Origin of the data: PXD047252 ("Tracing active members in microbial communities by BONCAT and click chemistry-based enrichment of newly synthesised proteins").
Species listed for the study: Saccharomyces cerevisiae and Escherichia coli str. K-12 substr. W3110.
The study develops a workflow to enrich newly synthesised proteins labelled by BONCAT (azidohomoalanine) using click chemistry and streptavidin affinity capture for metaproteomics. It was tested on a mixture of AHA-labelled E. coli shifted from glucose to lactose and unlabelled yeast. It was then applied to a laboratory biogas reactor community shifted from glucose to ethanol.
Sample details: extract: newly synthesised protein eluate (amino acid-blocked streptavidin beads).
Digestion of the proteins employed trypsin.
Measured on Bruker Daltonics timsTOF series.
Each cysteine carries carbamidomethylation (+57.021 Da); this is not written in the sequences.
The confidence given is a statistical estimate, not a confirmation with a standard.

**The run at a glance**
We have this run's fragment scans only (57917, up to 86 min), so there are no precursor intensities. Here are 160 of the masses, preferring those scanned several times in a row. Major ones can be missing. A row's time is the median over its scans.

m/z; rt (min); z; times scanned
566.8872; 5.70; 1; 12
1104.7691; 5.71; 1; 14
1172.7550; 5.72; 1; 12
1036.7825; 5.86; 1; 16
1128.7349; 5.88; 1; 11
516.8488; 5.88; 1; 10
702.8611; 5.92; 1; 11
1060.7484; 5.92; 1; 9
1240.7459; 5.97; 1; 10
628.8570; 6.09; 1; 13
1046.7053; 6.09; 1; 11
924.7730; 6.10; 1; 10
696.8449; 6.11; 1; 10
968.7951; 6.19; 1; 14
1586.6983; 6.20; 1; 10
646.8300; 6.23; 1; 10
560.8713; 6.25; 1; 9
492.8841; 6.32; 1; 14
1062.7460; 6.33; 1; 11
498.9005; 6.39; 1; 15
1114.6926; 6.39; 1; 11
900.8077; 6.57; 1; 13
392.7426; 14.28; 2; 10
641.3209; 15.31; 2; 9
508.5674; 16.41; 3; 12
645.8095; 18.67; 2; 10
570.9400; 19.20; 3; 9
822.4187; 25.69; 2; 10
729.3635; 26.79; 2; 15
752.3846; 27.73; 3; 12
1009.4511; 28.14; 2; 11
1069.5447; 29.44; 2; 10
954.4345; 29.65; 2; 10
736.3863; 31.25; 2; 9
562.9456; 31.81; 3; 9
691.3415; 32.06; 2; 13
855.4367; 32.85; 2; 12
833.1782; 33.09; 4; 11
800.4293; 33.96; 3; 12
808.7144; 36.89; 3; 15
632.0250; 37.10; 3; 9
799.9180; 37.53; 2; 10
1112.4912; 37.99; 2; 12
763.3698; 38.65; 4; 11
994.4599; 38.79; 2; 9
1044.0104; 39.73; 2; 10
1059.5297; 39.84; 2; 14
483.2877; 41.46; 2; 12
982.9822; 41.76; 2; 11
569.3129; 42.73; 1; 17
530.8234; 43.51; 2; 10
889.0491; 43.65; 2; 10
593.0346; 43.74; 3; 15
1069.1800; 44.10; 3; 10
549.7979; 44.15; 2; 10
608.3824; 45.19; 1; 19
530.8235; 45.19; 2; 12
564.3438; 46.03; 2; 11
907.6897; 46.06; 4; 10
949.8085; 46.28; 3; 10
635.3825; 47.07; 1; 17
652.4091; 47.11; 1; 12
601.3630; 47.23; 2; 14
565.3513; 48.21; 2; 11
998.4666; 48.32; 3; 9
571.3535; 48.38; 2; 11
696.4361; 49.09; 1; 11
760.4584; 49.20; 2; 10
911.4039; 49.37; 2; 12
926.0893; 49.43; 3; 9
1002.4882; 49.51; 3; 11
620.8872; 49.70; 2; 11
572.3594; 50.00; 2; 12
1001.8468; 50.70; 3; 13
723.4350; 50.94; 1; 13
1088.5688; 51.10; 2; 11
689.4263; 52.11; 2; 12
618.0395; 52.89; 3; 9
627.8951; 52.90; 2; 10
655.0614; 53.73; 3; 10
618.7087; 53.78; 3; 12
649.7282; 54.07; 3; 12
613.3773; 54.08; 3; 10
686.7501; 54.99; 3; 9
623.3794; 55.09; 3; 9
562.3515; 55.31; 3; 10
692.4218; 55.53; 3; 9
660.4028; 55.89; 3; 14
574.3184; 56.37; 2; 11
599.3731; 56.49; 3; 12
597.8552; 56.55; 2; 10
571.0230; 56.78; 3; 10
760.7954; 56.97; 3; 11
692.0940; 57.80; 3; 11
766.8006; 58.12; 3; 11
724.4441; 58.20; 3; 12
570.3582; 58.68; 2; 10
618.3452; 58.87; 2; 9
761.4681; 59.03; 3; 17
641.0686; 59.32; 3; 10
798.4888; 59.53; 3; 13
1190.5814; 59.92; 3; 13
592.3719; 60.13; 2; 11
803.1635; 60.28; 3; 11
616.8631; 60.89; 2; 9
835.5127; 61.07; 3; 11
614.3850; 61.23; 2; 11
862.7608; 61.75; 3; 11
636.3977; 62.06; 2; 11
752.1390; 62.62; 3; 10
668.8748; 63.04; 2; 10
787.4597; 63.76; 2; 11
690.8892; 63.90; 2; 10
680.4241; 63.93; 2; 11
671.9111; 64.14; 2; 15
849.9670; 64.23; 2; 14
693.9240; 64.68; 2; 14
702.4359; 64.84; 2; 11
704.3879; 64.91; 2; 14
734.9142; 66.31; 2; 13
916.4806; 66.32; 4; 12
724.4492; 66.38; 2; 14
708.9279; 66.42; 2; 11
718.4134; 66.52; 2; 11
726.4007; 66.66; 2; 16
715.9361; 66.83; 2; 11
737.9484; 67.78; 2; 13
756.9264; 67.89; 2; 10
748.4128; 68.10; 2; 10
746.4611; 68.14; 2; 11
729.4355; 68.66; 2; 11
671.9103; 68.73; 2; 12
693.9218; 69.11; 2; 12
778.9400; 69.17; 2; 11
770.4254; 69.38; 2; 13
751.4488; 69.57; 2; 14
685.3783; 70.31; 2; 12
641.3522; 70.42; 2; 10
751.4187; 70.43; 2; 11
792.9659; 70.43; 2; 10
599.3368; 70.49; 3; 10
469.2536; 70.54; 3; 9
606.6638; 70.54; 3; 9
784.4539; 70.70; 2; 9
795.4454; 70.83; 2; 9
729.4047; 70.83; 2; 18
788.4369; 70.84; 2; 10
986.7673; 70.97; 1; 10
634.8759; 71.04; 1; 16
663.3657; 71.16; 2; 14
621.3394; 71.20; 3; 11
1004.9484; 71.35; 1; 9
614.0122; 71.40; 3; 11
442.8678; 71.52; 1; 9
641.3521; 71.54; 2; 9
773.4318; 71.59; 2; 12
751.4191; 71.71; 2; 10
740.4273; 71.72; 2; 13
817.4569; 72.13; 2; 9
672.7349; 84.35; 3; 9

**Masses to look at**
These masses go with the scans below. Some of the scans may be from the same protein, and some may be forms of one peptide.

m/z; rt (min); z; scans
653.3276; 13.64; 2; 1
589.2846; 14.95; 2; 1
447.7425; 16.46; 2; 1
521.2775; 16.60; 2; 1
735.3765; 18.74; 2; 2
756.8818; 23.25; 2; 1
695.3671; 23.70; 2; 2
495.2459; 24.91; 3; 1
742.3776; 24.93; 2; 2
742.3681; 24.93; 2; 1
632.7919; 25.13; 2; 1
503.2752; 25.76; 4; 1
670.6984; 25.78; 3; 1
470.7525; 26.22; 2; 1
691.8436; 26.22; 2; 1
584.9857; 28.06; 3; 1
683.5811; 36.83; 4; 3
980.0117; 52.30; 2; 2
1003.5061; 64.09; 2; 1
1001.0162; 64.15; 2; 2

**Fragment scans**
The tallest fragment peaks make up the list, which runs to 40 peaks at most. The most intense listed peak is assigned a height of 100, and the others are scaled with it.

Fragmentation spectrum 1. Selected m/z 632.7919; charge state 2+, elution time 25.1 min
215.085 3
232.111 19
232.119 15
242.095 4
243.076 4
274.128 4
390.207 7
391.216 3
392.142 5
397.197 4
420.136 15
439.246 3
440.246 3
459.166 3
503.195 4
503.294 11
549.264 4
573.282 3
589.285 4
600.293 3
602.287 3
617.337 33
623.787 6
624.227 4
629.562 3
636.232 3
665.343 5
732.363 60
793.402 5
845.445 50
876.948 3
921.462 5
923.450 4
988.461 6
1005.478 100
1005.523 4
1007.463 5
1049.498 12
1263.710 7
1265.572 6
ID: CVCLDNLSGAR [99%]
Peaks accounted for: 390.21 (y4) | 503.29 (y5) | 617.34 (y6) | 732.36 (y7) | 845.45 (y8) | 1005.48 (y9) | 420.14 (b3) | 988.46 (y9-NH3) | 242.10 (b2-H2O) | 232.11 (a2) | 392.14 (a3) | 623.79 (prec-H2O^2+) | 503.20 (internal CLDN)

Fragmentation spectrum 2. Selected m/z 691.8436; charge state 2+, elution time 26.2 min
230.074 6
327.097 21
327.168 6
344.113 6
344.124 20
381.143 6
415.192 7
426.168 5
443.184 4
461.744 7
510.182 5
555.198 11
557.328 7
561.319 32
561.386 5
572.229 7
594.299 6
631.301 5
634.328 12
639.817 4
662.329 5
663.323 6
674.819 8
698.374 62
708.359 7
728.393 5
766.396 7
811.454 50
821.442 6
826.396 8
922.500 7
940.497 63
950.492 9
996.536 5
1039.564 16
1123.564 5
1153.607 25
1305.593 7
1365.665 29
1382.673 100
ID: DNNVEIHCLIR [99%]
Peaks accounted for: 561.32 (y4) | 698.37 (y5) | 811.45 (y6) | 940.50 (y7) | 1039.56 (y8) | 1153.61 (y9) | 634.33 (y10^2+) | 230.07 (b2) | 344.12 (b3) | 443.18 (b4) | 572.23 (b5) | 922.50 (y7-H2O) | 461.74 (y7-H2O^2+) | 327.10 (b3-NH3) | 555.20 (b5-NH3) | 415.19 (a4) | 1382.67 (prec)

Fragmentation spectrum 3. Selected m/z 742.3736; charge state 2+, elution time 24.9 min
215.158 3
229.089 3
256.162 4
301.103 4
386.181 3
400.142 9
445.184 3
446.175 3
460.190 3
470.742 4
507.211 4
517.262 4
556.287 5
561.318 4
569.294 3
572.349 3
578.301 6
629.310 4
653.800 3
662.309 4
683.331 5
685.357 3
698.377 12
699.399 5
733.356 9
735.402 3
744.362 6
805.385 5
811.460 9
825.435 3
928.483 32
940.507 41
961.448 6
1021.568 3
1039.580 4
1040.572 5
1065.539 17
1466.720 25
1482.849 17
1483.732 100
Compared with scan 2, the neutral mass is about 101.06 Da heavier. Shared peaks include that scan's y4, y5, y6, y7 and y8.
ID: TDNNVEIHCLIR [85%]; else anything else [15%]
Peaks accounted for: 561.32 (y4) | 698.38 (y5) | 811.46 (y6) | 940.51 (y7) | 1039.58 (y8) | 1021.57 (y8-H2O) | 683.33 (y11-NH3^2+) | 733.36 (prec-H2O^2+) | 1483.73 (prec)

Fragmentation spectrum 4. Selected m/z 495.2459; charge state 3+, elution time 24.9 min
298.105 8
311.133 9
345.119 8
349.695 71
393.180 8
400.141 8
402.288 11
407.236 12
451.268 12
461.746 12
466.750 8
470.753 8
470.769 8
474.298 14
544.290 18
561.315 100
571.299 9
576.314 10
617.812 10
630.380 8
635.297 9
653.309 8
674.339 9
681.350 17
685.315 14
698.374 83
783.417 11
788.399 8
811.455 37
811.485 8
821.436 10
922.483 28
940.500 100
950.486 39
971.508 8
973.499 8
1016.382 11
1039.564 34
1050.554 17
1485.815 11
Same neutral mass as scan 3, in a different charge state and at about the same time. The peaks in common include scan 3's y4, y5, y6, y7 and y8.
ID: TDNNVEIHCLIR [90%]
Peaks accounted for: 561.32 (y4) | 698.37 (y5) | 811.46 (y6) | 940.50 (y7) | 470.75 (y7^2+) | 1039.56 (y8) | 544.29 (y4-NH3) | 681.35 (y5-NH3) | 922.48 (y7-H2O) | 461.75 (y7-H2O^2+)

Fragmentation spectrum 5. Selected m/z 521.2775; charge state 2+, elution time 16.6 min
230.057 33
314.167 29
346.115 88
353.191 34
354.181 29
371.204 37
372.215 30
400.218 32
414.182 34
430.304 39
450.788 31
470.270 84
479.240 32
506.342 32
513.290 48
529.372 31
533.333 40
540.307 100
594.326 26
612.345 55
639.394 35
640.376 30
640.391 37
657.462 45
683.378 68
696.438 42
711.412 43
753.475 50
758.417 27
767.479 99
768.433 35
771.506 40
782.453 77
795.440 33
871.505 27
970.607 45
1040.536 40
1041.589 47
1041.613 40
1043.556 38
ID: CNALIVHSK [99%]
Peaks accounted for: 371.20 (y3) | 470.27 (y4) | 696.44 (y6) | 767.48 (y7) | 346.12 (b3) | 353.19 (y3-H2O) | 354.18 (y3-NH3)
Apparently also in the isolation window: AAGANKVAVIK, charge 2, m/z 521.32; its peaks: 430.30 (y4) | 529.37 (y5) | 612.35 (b7) | 657.46 (y6) | 683.38 (b8) | 771.51 (y7) | 782.45 (b9) | 970.61 (y10)

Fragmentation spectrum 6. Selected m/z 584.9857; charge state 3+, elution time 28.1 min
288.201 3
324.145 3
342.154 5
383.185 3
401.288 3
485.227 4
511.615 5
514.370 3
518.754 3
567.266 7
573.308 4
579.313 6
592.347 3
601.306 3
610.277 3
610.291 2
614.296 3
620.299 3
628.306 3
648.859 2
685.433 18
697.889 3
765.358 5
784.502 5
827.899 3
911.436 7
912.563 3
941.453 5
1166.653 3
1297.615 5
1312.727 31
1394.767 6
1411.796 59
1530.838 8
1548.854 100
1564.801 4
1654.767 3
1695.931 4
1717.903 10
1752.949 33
ID: GFHVERDQVGNILIR [99%]
Peaks accounted for: 288.20 (y2) | 401.29 (y3) | 514.37 (y4) | 685.43 (y6) | 784.50 (y7) | 912.56 (y8) | 592.35 (y10^2+) | 1312.73 (y11) | 1411.80 (y12) | 1548.85 (y13) | 1695.93 (y14) | 342.15 (b3) | 485.23 (b8^2+) | 620.30 (b11^2+) | 1166.65 (y10-NH3) | 1394.77 (y12-NH3) | 697.89 (y12-NH3^2+) | 1530.84 (y13-H2O) | 324.15 (b3-H2O) | 579.31 (prec-NH3^3+) | 1752.95 (prec)

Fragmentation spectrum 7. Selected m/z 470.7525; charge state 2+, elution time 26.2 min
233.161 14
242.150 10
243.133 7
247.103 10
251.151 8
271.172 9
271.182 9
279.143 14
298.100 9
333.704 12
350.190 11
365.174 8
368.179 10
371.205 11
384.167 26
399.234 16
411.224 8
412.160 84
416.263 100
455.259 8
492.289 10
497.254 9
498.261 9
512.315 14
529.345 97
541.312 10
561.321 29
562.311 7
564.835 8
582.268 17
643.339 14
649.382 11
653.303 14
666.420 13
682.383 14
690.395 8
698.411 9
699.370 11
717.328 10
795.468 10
ID: EIHCLIR [40%]; else anything else [60%]
Peaks accounted for: 561.32 (y4) | 243.13 (b2) | 653.30 (b5) | 271.17 (y2-NH3)

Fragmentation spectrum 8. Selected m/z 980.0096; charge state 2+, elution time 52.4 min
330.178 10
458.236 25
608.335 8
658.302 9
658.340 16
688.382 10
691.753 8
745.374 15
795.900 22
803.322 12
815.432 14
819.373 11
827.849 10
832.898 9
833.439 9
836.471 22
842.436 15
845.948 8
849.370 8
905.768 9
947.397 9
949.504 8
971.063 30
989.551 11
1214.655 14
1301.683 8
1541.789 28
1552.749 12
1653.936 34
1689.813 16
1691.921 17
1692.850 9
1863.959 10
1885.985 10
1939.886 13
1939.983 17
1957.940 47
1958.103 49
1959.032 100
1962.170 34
ID: SELSQLSPQPLWDIFAK [90%]
Peaks accounted for: 989.55 (y8) | 1214.66 (y10) | 1301.68 (y11) | 815.43 (y14^2+) | 658.34 (b6) | 745.37 (b7) | 842.44 (b8) | 1959.03 (prec)

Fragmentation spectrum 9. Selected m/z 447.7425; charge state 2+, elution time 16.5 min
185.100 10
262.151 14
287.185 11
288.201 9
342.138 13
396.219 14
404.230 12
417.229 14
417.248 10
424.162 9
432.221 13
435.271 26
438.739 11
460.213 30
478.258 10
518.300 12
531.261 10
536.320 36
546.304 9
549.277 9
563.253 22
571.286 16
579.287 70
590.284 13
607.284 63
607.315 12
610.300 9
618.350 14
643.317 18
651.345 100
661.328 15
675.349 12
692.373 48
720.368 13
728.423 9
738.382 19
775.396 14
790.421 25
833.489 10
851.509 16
ID: SRDTFIR [99%]
Peaks accounted for: 288.20 (y2) | 435.27 (y3) | 536.32 (y4) | 651.35 (y5) | 404.23 (y6^2+) | 460.21 (b4) | 607.28 (b5) | 720.37 (b6) | 790.42 (y6-NH3) | 342.14 (b3-NH3) | 432.22 (a4) | 579.29 (a5) | 692.37 (a6) | 438.74 (prec-H2O^2+)

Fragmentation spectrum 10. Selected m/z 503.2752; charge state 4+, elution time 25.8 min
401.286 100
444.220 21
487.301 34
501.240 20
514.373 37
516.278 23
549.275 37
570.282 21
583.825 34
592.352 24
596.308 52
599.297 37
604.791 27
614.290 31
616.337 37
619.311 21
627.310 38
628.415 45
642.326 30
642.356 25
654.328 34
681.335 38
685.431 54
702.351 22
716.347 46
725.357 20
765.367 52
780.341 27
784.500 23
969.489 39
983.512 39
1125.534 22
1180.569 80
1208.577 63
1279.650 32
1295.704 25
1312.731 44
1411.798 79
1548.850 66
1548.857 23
Relative to scan 6, the neutral mass is about 257.14 Da heavier. Shared peaks include scan 6's y3, y4, y6, y7, y10^2+, y11, y12 and y13. Moved by the same mass: scan 6's b3 to 599.30 (b5 here).
ID: EKGFHVERDQVGNILIR [99%]
Peaks accounted for: 401.29 (y3) | 514.37 (y4) | 628.42 (y5) | 685.43 (y6) | 784.50 (y7) | 592.35 (y10^2+) | 1312.73 (y11) | 1411.80 (y12) | 1548.86 (y13) | 599.30 (b5) | 983.51 (b8) | 583.83 (y10-NH3^2+) | 1295.70 (y11-NH3) | 444.22 (b4-H2O) | 681.34 (b6-NH3) | 1208.58 (b10-H2O) | 604.79 (b10-H2O^2+) | 654.33 (b11-H2O^2+)

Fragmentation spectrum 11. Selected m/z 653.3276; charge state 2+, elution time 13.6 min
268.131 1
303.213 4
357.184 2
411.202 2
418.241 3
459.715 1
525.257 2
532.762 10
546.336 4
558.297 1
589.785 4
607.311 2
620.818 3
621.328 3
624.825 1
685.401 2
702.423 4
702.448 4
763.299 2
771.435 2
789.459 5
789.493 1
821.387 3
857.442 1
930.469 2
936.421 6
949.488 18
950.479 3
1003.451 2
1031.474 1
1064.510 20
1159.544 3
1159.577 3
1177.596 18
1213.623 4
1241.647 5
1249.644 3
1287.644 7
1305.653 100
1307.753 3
ID: GALDCSGVKDRK [99%]
Peaks accounted for: 303.21 (y2) | 418.24 (y3) | 546.34 (y4) | 702.42 (y6) | 789.46 (y7) | 949.49 (y8) | 1064.51 (y9) | 532.76 (y9^2+) | 1177.60 (y10) | 624.83 (y11^2+) | 357.18 (b4) | 1003.45 (b10) | 1159.54 (b11) | 685.40 (y6-NH3) | 771.44 (y7-H2O) | 1159.58 (y10-H2O) | 1305.65 (prec)

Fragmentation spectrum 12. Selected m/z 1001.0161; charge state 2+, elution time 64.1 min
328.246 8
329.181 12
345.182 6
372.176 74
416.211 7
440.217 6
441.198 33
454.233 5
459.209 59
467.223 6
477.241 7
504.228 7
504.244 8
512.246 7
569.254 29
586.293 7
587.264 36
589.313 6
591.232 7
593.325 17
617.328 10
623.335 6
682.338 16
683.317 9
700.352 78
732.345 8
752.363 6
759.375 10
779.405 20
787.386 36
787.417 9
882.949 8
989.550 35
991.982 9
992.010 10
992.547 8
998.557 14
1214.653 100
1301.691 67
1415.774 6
Against scan 8, this peptide measures about 42.01 Da heavier. Recurring here: that scan's y8, y10 and y11. Moved by the same mass: that scan's b6 to 700.35, b7 to 787.39.
ID: (ac)-SELSQLSPQPLWDIFAK [99%]
Peaks accounted for: 593.33 (y5) | 779.41 (y6) | 989.55 (y8) | 1214.65 (y10) | 1301.69 (y11) | 372.18 (b3) | 459.21 (b4) | 587.26 (b5) | 700.35 (b6) | 787.39 (b7) | 441.20 (b4-H2O) | 569.25 (b5-H2O) | 682.34 (b6-H2O) | 683.32 (b6-NH3) | 992.01 (prec-H2O^2+) | 329.18 (internal LSQ) | 416.21 (internal SQLS)

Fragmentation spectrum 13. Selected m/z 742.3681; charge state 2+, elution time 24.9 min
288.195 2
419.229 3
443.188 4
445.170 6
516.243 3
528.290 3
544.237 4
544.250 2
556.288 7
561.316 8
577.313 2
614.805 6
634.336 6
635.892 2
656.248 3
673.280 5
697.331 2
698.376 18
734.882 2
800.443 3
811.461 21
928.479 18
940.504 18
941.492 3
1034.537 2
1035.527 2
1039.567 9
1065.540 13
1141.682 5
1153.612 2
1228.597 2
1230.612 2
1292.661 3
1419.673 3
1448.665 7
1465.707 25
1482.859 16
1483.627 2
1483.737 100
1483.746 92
Same neutral mass as scan 4, at another charge and at about the same time. Recurring here: that scan's y4, y5, y6, y7 and y8.
ID: TDNNVEIHCLIR [99%]
Peaks accounted for: 561.32 (y4) | 698.38 (y5) | 811.46 (y6) | 940.50 (y7) | 1039.57 (y8) | 1153.61 (y9) | 577.31 (y9^2+) | 634.34 (y10^2+) | 445.17 (b4) | 544.24 (b5) | 673.28 (b6) | 656.25 (b6-NH3) | 516.24 (a5) | 1483.74 (prec) | 443.19 (internal DNNV)

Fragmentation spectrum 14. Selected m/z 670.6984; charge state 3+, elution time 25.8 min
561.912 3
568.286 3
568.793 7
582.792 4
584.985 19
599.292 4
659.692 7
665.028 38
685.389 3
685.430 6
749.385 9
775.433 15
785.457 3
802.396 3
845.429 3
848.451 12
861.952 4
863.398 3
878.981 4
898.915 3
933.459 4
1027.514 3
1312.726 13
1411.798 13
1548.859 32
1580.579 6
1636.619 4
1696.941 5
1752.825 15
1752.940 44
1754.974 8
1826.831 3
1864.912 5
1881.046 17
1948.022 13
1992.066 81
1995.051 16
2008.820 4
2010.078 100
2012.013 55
The same neutral mass as scan 10, at another charge and at about the same time. Recurring here: that scan's b5, y6, y11, y12 and y13.
ID: EKGFHVERDQVGNILIR [99%]
Peaks accounted for: 685.43 (y6) | 1312.73 (y11) | 1411.80 (y12) | 1548.86 (y13) | 848.45 (y14^2+) | 1752.94 (y15) | 584.99 (y15^3+) | 1881.05 (y16) | 599.29 (b5) | 861.95 (b15^2+) | 665.03 (prec-NH3^3+) | 2010.08 (prec)

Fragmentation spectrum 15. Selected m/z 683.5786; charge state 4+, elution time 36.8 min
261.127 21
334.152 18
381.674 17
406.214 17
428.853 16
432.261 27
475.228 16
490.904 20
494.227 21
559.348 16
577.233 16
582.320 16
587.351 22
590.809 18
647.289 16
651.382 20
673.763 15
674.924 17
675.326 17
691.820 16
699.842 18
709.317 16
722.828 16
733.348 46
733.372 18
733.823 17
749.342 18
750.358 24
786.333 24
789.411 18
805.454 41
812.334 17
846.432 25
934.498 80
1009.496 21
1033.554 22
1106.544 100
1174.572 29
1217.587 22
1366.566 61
ID: NNDTVHDFTKDPIQPYIDGEWVK [90%]
Peaks accounted for: 432.26 (y3) | 733.35 (y6) | 846.43 (y7) | 1009.50 (y8) | 1106.54 (y9) | 749.34 (b13^2+) | 1217.59 (y10-NH3)

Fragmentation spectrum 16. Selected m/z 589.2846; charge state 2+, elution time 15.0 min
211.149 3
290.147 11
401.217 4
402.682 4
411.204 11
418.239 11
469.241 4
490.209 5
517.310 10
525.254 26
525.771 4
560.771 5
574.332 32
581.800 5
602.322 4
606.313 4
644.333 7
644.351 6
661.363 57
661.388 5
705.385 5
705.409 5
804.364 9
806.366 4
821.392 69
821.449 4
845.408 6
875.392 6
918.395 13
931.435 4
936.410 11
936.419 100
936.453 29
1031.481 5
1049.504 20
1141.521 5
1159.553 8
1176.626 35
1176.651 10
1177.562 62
Relative to scan 11, the neutral mass is about 128.09 Da lighter. Moved by the same mass: scan 11's y3 to 290.15 (y2 here), y4 to 418.24 (y3 here), y6 to 574.33 (y5 here), y7 to 661.36 (y6 here), y8 to 821.39 (y7 here).
ID: GALDCSGVKDR [99%]
Peaks accounted for: 290.15 (y2) | 418.24 (y3) | 517.31 (y4) | 574.33 (y5) | 661.36 (y6) | 821.39 (y7) | 411.20 (y7^2+) | 936.42 (y8) | 1049.50 (y9) | 525.25 (y9^2+) | 560.77 (y10^2+) | 401.22 (y3-NH3) | 644.33 (y6-NH3) | 804.36 (y7-NH3) | 402.68 (y7-NH3^2+) | 918.40 (y8-H2O) | 1031.48 (y9-H2O) | 1177.56 (prec)

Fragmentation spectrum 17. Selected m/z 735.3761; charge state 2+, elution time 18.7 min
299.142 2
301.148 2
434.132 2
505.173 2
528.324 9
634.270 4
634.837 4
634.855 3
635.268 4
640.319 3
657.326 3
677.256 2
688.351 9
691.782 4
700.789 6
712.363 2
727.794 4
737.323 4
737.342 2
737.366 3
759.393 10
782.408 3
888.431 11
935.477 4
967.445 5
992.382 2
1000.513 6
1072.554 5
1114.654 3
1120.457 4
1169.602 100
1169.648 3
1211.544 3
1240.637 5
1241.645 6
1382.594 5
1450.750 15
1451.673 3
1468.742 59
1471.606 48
ID: SNVPALEACPQKR [99%]
Peaks accounted for: 528.32 (y4) | 688.35 (y5) | 759.39 (y6) | 888.43 (y7) | 1072.55 (y9) | 1169.60 (y10) | 634.84 (y11^2+) | 301.15 (b3) | 782.41 (b8)

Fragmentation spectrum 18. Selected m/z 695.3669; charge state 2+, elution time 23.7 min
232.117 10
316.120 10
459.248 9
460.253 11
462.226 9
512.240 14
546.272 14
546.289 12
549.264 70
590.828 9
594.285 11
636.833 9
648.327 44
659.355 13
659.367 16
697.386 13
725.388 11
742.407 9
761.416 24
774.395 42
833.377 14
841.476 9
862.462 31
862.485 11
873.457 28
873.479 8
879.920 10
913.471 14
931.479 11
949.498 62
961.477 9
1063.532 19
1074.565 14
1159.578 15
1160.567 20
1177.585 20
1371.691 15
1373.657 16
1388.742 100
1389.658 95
ID: VLNNSTLVSADTR [99%]
Peaks accounted for: 462.23 (y4) | 549.26 (y5) | 648.33 (y6) | 761.42 (y7) | 862.46 (y8) | 949.50 (y9) | 1063.53 (y10) | 1177.59 (y11) | 742.41 (b7) | 841.48 (b8) | 931.48 (y9-H2O) | 1159.58 (y11-H2O) | 1160.57 (y11-NH3) | 636.83 (y12-H2O^2+) | 725.39 (b7-NH3)

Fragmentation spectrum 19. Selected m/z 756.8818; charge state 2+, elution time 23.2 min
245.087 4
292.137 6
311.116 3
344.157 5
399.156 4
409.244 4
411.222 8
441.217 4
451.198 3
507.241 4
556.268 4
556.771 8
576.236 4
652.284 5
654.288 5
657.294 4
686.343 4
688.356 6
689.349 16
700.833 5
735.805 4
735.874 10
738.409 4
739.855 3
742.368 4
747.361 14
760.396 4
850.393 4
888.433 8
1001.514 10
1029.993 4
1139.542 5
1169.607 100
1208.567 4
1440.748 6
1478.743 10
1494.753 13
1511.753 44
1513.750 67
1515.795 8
Compared with scan 17, the neutral mass is about 43.01 Da heavier. The peaks in common include scan 17's y5, y7 and y10. Shifted by that mass: that scan's b3 to 344.16.
ID: (carb)-SNVPALEACPQKR [70%]; else anything else [30%]
Peaks accounted for: 688.36 (y5) | 888.43 (y7) | 1001.51 (y8) | 1169.61 (y10) | 245.09 (b2) | 344.16 (b3) | 742.37 (y6-NH3) | 411.22 (internal PALE)

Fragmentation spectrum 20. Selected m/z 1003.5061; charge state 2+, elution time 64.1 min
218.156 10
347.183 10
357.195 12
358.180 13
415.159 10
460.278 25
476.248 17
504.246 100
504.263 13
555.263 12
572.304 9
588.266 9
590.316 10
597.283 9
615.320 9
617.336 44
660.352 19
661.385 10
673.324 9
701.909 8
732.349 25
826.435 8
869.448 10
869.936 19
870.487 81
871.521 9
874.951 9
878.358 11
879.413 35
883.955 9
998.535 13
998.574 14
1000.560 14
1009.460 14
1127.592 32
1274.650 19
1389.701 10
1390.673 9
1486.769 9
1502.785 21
ID: (ac)-SLNFLDFEQPIAELEAK [99%]
Peaks accounted for: 460.28 (y4) | 660.35 (y6) | 870.49 (y8) | 998.54 (y9) | 1127.59 (y10) | 1274.65 (y11) | 1389.70 (y12) | 1502.79 (y13) | 504.25 (b4) | 617.34 (b5) | 732.35 (b6) | 879.41 (b7) | 572.30 (y5-NH3) | 476.25 (a4)

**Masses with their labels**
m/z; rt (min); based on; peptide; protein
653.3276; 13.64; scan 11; GALDCSGVKDRK; rpsL
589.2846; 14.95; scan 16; GALDCSGVKDR; rpsL
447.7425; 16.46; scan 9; SRDTFIR; pepD
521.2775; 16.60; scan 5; CNALIVHSK; galS
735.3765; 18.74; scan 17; SNVPALEACPQKR; rpsL
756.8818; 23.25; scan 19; (carb)-SNVPALEACPQKR (uncertain); rpsL, if the peptide is right
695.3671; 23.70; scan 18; VLNNSTLVSADTR; galS
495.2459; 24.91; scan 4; TDNNVEIHCLIR; pepD
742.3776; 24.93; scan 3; TDNNVEIHCLIR; pepD
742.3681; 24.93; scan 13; TDNNVEIHCLIR; pepD
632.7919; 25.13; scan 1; CVCLDNLSGAR; galS
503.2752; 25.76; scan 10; EKGFHVERDQVGNILIR; pepD
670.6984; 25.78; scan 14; EKGFHVERDQVGNILIR; pepD
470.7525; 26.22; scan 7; EIHCLIR (only a guess); pepD, if the peptide is right
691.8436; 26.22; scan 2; DNNVEIHCLIR; pepD
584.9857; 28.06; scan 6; GFHVERDQVGNILIR; pepD
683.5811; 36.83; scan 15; NNDTVHDFTKDPIQPYIDGEWVK; pepD
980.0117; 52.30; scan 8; SELSQLSPQPLWDIFAK; pepD
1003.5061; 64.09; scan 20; (ac)-SLNFLDFEQPIAELEAK; accA
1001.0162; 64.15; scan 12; (ac)-SELSQLSPQPLWDIFAK; pepD

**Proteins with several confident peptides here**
- Scans 1, 5 and 18: 3 peptides of HTH-type transcriptional regulator GalS (galS, P25748). These scans cover residues 21-33, 116-124 and 155-165 of its 346 residues.
- Scans 2, 3, 4, 6, 8, 9, 10, 12, 13, 14 and 15: 7 peptides of Cytosol non-specific dipeptidase (pepD, P15288). These scans cover residues 2-18, 42-58, 84-106, 316-322 and 354-365 of its 485 residues. Scan 7 may belong here too.
- Scans 11, 16 and 17: 3 peptides of Small ribosomal subunit protein uS12 (rpsL, P0A7S5). These scans cover residues 19-31 and 100-111 of its 124 residues. Scan 19 may belong here too.